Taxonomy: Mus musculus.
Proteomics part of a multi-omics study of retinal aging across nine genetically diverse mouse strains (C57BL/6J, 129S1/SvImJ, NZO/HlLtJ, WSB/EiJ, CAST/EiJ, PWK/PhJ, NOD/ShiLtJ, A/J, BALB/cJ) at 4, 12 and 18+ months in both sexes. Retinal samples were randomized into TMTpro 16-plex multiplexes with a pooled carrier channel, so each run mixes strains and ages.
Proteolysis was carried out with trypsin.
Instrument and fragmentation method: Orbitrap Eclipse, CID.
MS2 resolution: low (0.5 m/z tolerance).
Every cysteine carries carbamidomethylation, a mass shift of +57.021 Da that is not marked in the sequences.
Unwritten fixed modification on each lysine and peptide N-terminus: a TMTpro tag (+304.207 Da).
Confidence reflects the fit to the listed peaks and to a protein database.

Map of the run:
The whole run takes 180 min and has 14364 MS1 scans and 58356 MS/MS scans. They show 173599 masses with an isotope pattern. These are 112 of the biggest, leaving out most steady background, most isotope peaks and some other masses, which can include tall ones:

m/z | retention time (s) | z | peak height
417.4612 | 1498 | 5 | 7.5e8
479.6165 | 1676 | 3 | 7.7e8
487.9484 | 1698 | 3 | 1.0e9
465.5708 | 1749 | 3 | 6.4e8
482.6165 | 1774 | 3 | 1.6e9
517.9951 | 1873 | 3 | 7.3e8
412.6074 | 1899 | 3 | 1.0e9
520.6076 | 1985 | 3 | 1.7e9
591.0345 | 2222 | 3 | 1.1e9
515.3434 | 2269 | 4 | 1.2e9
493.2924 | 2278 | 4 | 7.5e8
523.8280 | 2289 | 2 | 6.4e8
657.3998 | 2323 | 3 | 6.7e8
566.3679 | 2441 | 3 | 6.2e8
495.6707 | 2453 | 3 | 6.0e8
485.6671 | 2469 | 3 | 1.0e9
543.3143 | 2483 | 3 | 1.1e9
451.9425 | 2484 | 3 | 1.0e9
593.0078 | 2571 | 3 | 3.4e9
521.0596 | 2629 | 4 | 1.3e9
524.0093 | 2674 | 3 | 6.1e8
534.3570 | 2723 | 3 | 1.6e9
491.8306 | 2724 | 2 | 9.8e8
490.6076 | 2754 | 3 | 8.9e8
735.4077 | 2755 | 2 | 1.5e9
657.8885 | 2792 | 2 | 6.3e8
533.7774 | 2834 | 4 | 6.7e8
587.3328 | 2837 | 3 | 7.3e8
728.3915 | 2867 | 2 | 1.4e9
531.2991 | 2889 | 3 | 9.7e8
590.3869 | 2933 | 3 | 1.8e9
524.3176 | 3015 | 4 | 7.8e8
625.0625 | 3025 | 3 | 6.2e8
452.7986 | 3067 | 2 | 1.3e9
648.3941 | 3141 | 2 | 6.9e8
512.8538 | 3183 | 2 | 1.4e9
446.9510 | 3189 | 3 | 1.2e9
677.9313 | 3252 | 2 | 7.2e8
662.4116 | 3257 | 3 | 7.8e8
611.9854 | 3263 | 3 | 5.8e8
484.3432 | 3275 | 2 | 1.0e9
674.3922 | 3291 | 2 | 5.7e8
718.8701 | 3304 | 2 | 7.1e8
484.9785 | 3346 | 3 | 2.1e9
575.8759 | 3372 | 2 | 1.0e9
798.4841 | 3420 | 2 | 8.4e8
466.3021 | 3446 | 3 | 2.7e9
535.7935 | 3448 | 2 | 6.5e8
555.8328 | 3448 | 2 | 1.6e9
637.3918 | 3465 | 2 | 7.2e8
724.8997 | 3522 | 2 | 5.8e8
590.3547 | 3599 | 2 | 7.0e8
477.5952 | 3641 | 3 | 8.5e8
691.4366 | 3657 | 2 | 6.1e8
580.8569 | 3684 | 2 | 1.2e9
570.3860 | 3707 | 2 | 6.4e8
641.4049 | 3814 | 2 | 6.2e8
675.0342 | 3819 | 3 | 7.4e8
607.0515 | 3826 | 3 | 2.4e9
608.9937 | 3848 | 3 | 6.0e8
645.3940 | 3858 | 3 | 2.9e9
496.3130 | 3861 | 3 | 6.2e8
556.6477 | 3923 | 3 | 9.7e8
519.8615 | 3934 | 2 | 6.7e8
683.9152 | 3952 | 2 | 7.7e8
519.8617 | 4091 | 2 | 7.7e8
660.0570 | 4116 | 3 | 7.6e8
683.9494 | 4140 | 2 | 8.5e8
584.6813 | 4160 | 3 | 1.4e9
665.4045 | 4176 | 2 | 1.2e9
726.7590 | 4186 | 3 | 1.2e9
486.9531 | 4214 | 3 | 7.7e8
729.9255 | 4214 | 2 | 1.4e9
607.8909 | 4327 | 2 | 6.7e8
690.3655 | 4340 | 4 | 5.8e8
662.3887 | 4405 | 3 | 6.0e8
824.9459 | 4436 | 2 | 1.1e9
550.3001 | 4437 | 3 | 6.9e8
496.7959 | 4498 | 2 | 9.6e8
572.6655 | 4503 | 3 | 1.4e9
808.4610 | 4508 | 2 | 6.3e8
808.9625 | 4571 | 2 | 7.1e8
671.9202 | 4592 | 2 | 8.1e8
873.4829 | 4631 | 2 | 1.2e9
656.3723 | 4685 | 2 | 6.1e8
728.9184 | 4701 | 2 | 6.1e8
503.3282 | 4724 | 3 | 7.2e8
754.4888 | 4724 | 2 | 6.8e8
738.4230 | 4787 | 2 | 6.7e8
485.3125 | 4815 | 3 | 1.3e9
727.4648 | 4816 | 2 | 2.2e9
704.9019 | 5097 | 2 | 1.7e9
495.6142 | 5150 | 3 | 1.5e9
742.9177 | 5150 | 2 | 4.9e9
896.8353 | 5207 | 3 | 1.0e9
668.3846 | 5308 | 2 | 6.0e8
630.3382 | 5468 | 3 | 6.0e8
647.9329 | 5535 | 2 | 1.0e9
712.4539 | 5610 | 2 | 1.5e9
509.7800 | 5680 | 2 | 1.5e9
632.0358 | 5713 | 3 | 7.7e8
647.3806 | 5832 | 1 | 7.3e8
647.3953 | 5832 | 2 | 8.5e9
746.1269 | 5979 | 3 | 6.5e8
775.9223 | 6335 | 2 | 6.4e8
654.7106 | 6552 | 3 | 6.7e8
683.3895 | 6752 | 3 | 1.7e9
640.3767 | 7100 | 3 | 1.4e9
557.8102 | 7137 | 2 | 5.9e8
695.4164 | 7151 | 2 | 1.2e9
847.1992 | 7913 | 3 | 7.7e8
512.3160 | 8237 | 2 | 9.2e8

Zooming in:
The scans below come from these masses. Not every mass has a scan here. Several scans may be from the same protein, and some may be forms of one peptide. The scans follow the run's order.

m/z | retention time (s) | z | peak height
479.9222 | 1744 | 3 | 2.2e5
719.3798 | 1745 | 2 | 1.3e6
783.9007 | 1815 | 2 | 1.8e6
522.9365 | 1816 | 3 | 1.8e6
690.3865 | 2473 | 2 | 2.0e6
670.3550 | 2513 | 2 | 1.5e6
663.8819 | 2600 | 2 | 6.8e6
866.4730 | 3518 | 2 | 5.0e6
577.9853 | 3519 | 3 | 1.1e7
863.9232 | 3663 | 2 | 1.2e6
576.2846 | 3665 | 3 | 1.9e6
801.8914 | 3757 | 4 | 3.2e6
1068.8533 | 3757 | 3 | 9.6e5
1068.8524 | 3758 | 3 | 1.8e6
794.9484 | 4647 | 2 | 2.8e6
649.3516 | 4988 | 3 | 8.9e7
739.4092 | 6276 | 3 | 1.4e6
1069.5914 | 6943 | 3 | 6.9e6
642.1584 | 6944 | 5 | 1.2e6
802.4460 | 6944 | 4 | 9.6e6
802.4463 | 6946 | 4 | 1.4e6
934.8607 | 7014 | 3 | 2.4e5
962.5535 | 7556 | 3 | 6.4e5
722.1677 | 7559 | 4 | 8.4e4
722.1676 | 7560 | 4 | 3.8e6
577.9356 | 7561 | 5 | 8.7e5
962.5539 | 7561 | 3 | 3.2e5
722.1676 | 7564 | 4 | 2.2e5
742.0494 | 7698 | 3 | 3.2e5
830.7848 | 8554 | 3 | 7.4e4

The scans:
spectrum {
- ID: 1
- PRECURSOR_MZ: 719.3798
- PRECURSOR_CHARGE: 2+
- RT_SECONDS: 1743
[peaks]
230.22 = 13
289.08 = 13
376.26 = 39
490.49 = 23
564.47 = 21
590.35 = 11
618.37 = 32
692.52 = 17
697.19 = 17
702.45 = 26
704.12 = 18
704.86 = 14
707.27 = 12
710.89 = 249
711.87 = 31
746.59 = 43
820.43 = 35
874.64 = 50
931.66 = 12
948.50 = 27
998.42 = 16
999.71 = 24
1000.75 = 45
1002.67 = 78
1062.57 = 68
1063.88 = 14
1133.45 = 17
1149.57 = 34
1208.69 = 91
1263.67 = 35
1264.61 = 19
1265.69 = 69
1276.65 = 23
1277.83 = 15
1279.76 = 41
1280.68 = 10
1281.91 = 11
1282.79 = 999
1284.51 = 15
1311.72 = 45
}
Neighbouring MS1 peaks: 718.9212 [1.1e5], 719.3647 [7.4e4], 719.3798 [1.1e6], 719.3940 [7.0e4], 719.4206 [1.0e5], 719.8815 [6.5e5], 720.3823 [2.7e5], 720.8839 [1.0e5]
Peptide: ANQQQQFNR
Assignment confidence: very strong, 99%
Source protein: Spectrin alpha chain, non-erythrocytic 1 (Sptan1, P16546)
Identified fragments: 376.26 = b1; 490.49 = b2; 564.47 = y4; 618.37 = b3; 746.59 = b4; 820.43 = y6; 874.64 = b5; 948.50 = y7; 1002.67 = b6; 1062.57 = y8; 1149.57 = b7; 1263.67 = b8; 1264.61 = b8 isotope

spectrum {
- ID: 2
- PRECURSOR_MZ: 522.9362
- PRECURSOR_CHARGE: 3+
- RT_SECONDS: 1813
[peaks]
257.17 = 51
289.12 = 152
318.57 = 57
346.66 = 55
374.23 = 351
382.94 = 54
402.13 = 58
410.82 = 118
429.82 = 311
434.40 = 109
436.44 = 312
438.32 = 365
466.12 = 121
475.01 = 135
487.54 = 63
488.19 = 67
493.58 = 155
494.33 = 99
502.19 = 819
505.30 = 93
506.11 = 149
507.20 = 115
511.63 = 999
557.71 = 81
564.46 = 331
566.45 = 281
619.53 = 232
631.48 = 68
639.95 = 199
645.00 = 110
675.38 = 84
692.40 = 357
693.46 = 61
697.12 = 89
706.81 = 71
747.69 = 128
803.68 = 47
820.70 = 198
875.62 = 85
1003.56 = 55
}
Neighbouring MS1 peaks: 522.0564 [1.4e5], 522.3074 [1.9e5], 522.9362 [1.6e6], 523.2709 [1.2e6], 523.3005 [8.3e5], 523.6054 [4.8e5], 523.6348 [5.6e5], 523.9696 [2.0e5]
Relative to scan 1, the neutral mass is about 129.04 Da heavier. Recurring here: that scan's y4 and y6. Moved by the same mass: that scan's b1 to 505.30 (b2 here), b2 to 619.53 (b3 here), b3 to 747.69 (b4 here), b4 to 875.62 (b5 here), b5 to 1003.56 (b6 here).
Peptide: EANQQQQFNR
Assignment confidence: very strong, 99%
Source protein: Spectrin alpha chain, non-erythrocytic 1 (Sptan1, P16546)
Identified fragments: 289.12 = y2; 346.66 = y5^2+; 410.82 = y6^2+; 434.40 = b1; 436.44 = y3; 438.32 = b5^2+; 475.01 = y7^2+; 487.54 = b2-H2O; 493.58 = b6-H2O^2+; 502.19 = b6^2+; 505.30 = b2; 557.71 = b7-H2O^2+; 564.46 = y4; 566.45 = b7^2+; 619.53 = b3; 639.95 = b8^2+; 675.38 = y5-NH3; 692.40 = y5; 693.46 = y5 isotope; 697.12 = b9^2+; 747.69 = b4; 803.68 = y6-NH3; 820.70 = y6; 875.62 = b5; 1003.56 = b6

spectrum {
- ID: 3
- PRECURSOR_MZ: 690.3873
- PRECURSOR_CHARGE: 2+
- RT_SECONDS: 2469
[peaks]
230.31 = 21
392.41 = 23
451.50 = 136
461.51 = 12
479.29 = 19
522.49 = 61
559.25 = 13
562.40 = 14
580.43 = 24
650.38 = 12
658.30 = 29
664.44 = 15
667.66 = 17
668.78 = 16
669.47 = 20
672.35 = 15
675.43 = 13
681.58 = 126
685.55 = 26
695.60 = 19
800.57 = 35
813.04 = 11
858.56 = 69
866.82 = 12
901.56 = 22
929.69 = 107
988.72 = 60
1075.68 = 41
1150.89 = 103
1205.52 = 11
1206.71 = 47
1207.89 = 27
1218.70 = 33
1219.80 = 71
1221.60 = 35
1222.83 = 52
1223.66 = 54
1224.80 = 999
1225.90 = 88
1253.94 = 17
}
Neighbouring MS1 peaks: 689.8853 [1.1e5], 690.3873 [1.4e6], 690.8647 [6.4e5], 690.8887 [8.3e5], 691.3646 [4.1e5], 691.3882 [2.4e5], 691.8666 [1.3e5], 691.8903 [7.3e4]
Peptide: SSTDYAK
Assignment confidence: very strong, 99%
Source protein: Soluble lamin-associated protein of 75 kDa (Fam169a, Q5XG69)
Identified fragments: 392.41 = b1; 522.49 = y2; 562.40 = b3-H2O; 580.43 = b3; 681.58 = precursor-H2O^2+; 685.55 = y3; 800.57 = y4; 858.56 = b5; 929.69 = b6; 988.72 = y6

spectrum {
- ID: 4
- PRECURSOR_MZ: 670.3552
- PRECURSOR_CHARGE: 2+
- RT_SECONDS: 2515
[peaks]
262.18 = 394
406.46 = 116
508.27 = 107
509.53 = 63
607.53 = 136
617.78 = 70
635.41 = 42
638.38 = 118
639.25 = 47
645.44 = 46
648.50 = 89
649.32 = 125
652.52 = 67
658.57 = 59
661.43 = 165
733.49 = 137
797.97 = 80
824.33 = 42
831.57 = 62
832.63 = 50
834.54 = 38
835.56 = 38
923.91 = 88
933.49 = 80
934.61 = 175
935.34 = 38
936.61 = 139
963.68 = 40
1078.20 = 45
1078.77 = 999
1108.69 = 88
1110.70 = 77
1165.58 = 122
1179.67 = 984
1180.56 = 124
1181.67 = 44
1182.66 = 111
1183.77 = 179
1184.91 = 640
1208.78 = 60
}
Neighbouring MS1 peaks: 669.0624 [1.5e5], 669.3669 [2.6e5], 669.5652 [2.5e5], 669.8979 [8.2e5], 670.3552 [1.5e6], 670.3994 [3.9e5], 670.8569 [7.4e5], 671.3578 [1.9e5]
Peptide: VTVETEDSR
Assignment confidence: very strong, 99%
Source protein: Myosin-3 (Myh3, P13541)
Identified fragments: 262.18 = y2; 607.53 = y5; 661.43 = precursor-H2O^2+; 733.49 = b4; 834.54 = b5; 835.56 = y7; 936.61 = y8; 963.68 = b6; 1078.77 = b7; 1165.58 = b8

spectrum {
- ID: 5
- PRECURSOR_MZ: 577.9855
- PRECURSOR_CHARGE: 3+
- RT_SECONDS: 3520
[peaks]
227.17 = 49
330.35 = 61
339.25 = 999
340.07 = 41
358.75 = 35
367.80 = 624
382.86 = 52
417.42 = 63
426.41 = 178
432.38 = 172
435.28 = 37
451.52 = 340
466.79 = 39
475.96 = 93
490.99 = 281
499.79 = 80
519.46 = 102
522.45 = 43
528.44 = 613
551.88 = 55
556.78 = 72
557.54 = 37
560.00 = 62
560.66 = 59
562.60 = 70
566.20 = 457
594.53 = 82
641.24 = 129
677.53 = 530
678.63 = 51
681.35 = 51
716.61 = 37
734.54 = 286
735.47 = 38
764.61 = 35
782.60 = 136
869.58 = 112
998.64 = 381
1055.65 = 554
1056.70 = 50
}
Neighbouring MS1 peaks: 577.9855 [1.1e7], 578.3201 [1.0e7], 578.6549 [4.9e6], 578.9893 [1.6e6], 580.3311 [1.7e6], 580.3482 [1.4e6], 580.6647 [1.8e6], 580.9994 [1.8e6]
Peptide: AFASTSEGPEK
Assignment confidence: very strong, 99%
Source protein: Soluble lamin-associated protein of 75 kDa (Fam169a, Q5XG69)
Identified fragments: 339.25 = y3^2+; 367.80 = y4^2+; 382.86 = b5-H2O^2+; 426.41 = b6-H2O^2+; 432.38 = y5^2+; 435.28 = b6^2+; 451.52 = y1; 475.96 = y6^2+; 490.99 = b7-H2O^2+; 499.79 = b7^2+; 519.46 = b8-H2O^2+; 528.44 = b8^2+; 594.53 = b3; 641.24 = b10^2+; 677.53 = y3; 678.63 = y3 isotope; 681.35 = b4; 716.61 = y4-H2O; 734.54 = y4; 735.47 = y4 isotope; 764.61 = b5-H2O; 782.60 = b5; 869.58 = b6; 998.64 = b7; 1055.65 = b8; 1056.70 = b8 isotope

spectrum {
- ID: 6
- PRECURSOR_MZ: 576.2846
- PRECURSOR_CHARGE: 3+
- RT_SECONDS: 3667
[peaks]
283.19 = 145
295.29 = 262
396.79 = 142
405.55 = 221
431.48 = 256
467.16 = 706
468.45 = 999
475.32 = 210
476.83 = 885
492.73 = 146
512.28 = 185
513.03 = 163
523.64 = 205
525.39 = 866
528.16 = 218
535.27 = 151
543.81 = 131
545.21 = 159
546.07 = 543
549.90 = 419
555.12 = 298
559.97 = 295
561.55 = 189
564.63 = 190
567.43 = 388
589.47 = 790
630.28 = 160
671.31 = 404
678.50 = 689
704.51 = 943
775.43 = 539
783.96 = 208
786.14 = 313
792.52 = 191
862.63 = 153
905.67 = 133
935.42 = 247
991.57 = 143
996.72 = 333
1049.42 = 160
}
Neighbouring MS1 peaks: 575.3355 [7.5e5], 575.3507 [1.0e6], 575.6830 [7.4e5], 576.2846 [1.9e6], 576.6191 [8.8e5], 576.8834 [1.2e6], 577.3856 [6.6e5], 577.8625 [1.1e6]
Peptide: YPLNCADPTSER
Assignment confidence: very strong, 99%
Source protein: Tyrosine-protein phosphatase non-receptor type 11 (Ptpn11, P35235)
Identified fragments: 283.19 = b2^2+; 295.29 = y5^2+; 396.79 = b4^2+; 468.45 = y8^2+ or b1; 475.32 = y4-NH3; 512.28 = b6^2+; 525.39 = y9^2+; 589.47 = y5; 630.28 = y11^2+; 678.50 = b3; 704.51 = y6; 775.43 = y7; 792.52 = b4; 935.42 = y8; 1049.42 = y9

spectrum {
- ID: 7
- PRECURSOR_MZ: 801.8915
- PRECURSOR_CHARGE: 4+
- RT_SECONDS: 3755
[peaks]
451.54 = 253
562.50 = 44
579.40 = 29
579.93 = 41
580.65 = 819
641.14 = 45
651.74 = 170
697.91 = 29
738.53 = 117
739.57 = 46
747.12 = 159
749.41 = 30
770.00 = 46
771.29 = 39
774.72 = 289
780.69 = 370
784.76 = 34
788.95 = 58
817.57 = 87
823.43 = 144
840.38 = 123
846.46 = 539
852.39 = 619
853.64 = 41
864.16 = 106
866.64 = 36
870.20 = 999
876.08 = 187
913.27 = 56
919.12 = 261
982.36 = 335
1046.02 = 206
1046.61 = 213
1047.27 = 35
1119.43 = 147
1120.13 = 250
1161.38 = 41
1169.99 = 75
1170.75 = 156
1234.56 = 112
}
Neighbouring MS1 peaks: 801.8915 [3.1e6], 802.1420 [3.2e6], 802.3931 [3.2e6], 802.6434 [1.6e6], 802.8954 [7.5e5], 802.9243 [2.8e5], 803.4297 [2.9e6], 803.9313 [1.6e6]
Peptide: SQSEEQSEASSEHLEQFTQSAEK
Assignment confidence: very strong, 99%
Source protein: Soluble lamin-associated protein of 75 kDa (Fam169a, Q5XG69)
Identified fragments: 451.54 = y1; 562.50 = y2-H2O; 579.40 = a3; 580.65 = y2; 651.74 = y3; 738.53 = y4 or y17^3+; 866.64 = y5; 876.08 = y12^2+; 982.36 = b15^2+; 1046.02 = b16^2+; 1161.38 = b18-H2O^2+

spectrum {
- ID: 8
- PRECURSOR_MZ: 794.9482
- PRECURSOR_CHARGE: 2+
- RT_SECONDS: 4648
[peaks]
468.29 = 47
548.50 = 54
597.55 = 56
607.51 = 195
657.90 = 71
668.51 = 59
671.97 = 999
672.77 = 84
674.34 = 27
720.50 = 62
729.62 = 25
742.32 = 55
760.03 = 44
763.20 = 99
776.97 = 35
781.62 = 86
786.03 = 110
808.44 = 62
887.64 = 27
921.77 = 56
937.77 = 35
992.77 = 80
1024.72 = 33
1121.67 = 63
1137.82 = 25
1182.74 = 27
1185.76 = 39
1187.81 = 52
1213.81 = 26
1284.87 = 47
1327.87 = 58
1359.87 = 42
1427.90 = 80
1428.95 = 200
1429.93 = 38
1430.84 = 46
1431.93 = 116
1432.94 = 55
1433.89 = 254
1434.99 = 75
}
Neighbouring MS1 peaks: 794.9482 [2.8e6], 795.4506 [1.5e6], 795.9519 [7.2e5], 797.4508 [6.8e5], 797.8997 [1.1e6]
Peptide: YEALKEPM
Assignment confidence: very strong, 99%
Source protein: Spectrin alpha chain, non-erythrocytic 1 (Sptan1, P16546)
Identified fragments: 468.29 = b1; 597.55 = b2; 607.51 = b5^2+; 668.51 = b3; 671.97 = b6^2+; 781.62 = b4; 786.03 = precursor-H2O^2+; 921.77 = y5; 992.77 = y6; 1121.67 = y7; 1213.81 = b5

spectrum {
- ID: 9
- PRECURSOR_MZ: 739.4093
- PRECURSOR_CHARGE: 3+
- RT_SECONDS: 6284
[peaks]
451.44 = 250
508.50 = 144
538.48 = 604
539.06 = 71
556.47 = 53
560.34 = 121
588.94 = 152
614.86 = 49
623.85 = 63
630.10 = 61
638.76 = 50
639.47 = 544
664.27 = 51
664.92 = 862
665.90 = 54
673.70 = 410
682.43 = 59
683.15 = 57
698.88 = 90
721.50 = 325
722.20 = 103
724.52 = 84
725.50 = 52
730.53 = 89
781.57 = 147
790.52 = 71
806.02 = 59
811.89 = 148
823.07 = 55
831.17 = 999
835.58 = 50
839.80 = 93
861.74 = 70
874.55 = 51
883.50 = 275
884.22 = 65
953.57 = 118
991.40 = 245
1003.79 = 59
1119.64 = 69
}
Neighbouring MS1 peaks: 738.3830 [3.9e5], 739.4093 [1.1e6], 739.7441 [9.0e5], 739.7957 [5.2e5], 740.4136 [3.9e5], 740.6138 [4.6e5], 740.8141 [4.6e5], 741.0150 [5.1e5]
Peptide: LEIDDLSSSVESVSK
Assignment confidence: very strong, 99%
Source protein: Myosin-3 (Myh3, P13541)
Identified fragments: 451.44 = y1; 538.48 = y2; 664.27 = y10^2+; 673.70 = b10-H2O^2+; 682.43 = b10^2+; 721.50 = y11^2+; 724.52 = y4; 781.57 = b12-H2O^2+; 790.52 = b12^2+; 831.17 = b13-H2O^2+; 839.80 = b13^2+; 874.55 = b14-H2O^2+; 883.50 = b14^2+; 1003.79 = b6

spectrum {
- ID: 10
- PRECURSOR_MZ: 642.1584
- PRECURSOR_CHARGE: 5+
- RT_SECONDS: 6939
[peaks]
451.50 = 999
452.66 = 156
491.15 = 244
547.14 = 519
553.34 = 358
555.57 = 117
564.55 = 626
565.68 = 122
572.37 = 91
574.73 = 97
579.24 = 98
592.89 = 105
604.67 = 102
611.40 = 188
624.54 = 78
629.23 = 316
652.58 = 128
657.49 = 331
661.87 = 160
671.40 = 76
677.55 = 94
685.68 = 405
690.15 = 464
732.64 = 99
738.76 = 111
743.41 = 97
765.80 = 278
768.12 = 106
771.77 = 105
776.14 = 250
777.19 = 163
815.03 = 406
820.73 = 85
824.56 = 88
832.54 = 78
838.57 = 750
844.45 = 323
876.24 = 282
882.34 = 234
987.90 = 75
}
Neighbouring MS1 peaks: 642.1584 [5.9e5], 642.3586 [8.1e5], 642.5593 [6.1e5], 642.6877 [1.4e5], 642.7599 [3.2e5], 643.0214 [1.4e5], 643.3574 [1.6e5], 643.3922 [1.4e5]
Peptide: EAFLNTEDKGDSLDSVEALIK
Assignment confidence: very strong, 99%
Source protein: Spectrin alpha chain, non-erythrocytic 1 (Sptan1, P16546)
Identified fragments: 451.50 = y1; 452.66 = y1 isotope; 564.55 = y2; 565.68 = y2 isotope; 624.54 = a3; 652.58 = b3; 677.55 = y3; 690.15 = y10^2+; 743.41 = y15^3+; 765.80 = b4; 776.14 = y12^2+; 815.03 = y17^3+

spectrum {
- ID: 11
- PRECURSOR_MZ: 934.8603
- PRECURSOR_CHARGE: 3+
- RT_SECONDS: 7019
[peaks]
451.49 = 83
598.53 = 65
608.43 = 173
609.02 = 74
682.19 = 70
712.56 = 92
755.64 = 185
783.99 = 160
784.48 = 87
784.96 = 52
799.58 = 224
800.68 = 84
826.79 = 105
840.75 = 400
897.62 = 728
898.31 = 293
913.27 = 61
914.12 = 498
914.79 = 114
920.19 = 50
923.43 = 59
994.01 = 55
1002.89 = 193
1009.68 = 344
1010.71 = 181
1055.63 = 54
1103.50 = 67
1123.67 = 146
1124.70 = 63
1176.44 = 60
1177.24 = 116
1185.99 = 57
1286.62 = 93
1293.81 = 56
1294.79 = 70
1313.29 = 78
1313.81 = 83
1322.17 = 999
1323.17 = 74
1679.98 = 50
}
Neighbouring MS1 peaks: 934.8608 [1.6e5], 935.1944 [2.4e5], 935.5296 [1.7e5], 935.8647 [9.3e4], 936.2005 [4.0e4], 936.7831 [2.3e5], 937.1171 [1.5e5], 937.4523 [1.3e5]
Peptide: EAYKDFFGINPISNFK
Assignment confidence: very strong, 99%
Source protein: Sarcalumenin (Srl, Q7TQ48)
Identified fragments: 451.49 = y1; 598.53 = y2; 608.43 = b5^2+; 682.19 = b6^2+; 712.56 = y3; 755.64 = b7^2+; 783.99 = b8^2+; 799.58 = y4; 800.68 = y4 isotope; 840.75 = b9^2+; 897.62 = b10^2+; 1002.89 = b12^2+; 1009.68 = y6; 1010.71 = y6 isotope; 1103.50 = b14^2+; 1123.67 = y7; 1124.70 = y7 isotope; 1176.44 = y15-H2O^2+; 1293.81 = y9; 1679.98 = b9

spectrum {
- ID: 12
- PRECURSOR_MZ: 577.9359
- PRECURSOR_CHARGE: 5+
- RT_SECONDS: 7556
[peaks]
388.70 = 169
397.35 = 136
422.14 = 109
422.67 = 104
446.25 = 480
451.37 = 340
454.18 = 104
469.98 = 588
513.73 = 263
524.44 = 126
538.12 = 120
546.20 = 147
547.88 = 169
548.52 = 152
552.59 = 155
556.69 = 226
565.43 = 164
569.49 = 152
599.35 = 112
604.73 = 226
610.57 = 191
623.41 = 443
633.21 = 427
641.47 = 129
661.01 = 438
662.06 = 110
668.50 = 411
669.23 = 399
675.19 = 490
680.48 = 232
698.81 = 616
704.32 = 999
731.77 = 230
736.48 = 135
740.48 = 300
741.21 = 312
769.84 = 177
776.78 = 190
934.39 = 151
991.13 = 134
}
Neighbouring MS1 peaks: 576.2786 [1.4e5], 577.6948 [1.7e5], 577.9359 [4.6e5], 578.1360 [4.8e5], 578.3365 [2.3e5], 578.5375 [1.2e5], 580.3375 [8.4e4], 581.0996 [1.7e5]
Peptide: KIEDLGAAMEEALILDNK
Assignment confidence: very strong, 99%
Source protein: Spectrin alpha chain, non-erythrocytic 1 (Sptan1, P16546)
Identified fragments: 397.35 = y4^2+; 451.37 = y1; 547.88 = b4^2+; 565.43 = y2; 604.73 = b5^2+; 610.57 = y8^2+; 633.21 = b6^2+; 668.50 = b7^2+; 675.19 = y9^2+; 680.48 = y3; 704.32 = b8^2+; 740.48 = y10^2+; 769.84 = b9^2+; 934.39 = b12^2+

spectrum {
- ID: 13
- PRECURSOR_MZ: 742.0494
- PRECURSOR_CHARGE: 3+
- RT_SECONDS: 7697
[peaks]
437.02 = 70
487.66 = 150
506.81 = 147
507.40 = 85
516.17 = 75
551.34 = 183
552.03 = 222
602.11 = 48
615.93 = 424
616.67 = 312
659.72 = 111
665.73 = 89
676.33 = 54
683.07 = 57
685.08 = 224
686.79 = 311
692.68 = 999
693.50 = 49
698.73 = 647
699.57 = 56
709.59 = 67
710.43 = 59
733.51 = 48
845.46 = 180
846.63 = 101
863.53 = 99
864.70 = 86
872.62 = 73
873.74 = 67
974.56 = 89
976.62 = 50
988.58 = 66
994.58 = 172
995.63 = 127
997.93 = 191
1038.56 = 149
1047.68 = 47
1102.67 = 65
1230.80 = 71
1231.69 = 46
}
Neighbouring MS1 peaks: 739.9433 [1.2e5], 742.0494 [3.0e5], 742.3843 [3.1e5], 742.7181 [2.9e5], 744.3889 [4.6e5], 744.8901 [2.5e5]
Peptide: YQLYTGAEPTTSEFTVL
Assignment confidence: weak, 60%
Alternative assignments: another sequence or form - weak, 40%
Source protein: Sarcalumenin (Srl, Q7TQ48), if the peptide is right
Identified fragments: 487.66 = b5^2+; 615.93 = b8^2+; 709.59 = b3; 872.62 = b4; 976.62 = y9-H2O; 988.58 = b15-H2O^2+; 994.58 = y9; 995.63 = y9 isotope; 997.93 = b15^2+; 1230.80 = b8; 1231.69 = b8 isotope

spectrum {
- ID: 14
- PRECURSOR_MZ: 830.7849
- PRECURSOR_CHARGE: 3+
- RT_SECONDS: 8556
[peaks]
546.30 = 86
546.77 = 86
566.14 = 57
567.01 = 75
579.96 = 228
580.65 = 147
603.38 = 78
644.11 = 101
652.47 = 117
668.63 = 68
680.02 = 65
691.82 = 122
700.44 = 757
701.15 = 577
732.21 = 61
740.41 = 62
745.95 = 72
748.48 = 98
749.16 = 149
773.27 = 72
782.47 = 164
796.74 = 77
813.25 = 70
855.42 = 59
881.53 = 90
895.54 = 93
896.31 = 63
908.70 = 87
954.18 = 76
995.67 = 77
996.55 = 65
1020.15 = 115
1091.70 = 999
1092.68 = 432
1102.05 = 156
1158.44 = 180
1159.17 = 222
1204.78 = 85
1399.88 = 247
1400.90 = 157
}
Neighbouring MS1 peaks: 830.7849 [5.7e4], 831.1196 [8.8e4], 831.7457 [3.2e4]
Peptide: SFLTQNYQLPVLDTMFIR
Assignment confidence: very strong, 99%
Source protein: Soluble lamin-associated protein of 75 kDa (Fam169a, Q5XG69)
Identified fragments: 546.30 = y9^2+; 579.96 = b7^2+; 644.11 = b8^2+; 652.47 = b3; 700.44 = b9^2+; 748.48 = y12^2+; 749.16 = b10^2+; 782.47 = y6; 881.53 = b5; 895.54 = y7; 954.18 = b14-H2O^2+; 995.67 = b6; 1091.70 = y9; 1092.68 = y9 isotope; 1102.05 = b16^2+; 1204.78 = y10; 1399.88 = b9; 1400.90 = b9 isotope

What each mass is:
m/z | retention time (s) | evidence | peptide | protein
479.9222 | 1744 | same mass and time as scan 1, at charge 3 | ANQQQQFNR | Sptan1
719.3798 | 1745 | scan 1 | ANQQQQFNR | Sptan1
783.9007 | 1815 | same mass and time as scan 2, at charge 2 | EANQQQQFNR | Sptan1
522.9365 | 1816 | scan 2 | EANQQQQFNR | Sptan1
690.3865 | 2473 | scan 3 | SSTDYAK | Fam169a
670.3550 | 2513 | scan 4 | VTVETEDSR | Myh3
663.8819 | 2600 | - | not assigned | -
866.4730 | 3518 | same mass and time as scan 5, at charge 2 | AFASTSEGPEK | Fam169a
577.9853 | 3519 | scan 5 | AFASTSEGPEK | Fam169a
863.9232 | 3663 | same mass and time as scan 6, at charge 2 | YPLNCADPTSER | Ptpn11
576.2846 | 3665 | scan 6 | YPLNCADPTSER | Ptpn11
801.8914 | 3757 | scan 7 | SQSEEQSEASSEHLEQFTQSAEK | Fam169a
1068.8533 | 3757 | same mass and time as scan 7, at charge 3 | SQSEEQSEASSEHLEQFTQSAEK | Fam169a
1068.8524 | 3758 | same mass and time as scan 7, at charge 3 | SQSEEQSEASSEHLEQFTQSAEK | Fam169a
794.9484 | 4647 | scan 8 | YEALKEPM | Sptan1
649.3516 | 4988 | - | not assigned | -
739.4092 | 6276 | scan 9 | LEIDDLSSSVESVSK | Myh3
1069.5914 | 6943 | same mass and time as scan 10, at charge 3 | EAFLNTEDKGDSLDSVEALIK | Sptan1
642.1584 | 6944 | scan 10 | EAFLNTEDKGDSLDSVEALIK | Sptan1
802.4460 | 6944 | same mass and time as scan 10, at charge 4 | EAFLNTEDKGDSLDSVEALIK | Sptan1
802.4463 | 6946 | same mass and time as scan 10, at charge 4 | EAFLNTEDKGDSLDSVEALIK | Sptan1
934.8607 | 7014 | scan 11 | EAYKDFFGINPISNFK | Srl
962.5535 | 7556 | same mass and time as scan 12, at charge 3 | KIEDLGAAMEEALILDNK | Sptan1
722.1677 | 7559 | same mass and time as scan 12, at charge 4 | KIEDLGAAMEEALILDNK | Sptan1
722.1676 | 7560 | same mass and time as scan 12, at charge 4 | KIEDLGAAMEEALILDNK | Sptan1
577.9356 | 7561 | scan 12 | KIEDLGAAMEEALILDNK | Sptan1
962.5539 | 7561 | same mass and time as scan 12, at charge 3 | KIEDLGAAMEEALILDNK | Sptan1
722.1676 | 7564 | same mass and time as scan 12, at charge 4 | KIEDLGAAMEEALILDNK | Sptan1
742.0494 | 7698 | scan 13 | YQLYTGAEPTTSEFTVL (uncertain) | Srl, if the peptide is right
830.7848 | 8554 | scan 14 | SFLTQNYQLPVLDTMFIR | Fam169a

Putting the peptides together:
- Scans 1, 2, 8, 10 and 12: 5 peptides of Spectrin alpha chain, non-erythrocytic 1 (Sptan1, P16546). These scans cover residues 676-685, 766-773, 1465-1485 and 2264-2281 of its 2472 residues.
- Scans 3, 5, 7 and 14: 4 peptides of Soluble lamin-associated protein of 75 kDa (Fam169a, Q5XG69). These scans cover residues 140-146, 169-186, 309-319 and 604-626 of its 665 residues.
- Scans 4 and 9: 2 peptides of Myosin-3 (Myh3, P13541). These scans cover residues 60-68 and 1227-1241 of its 1940 residues.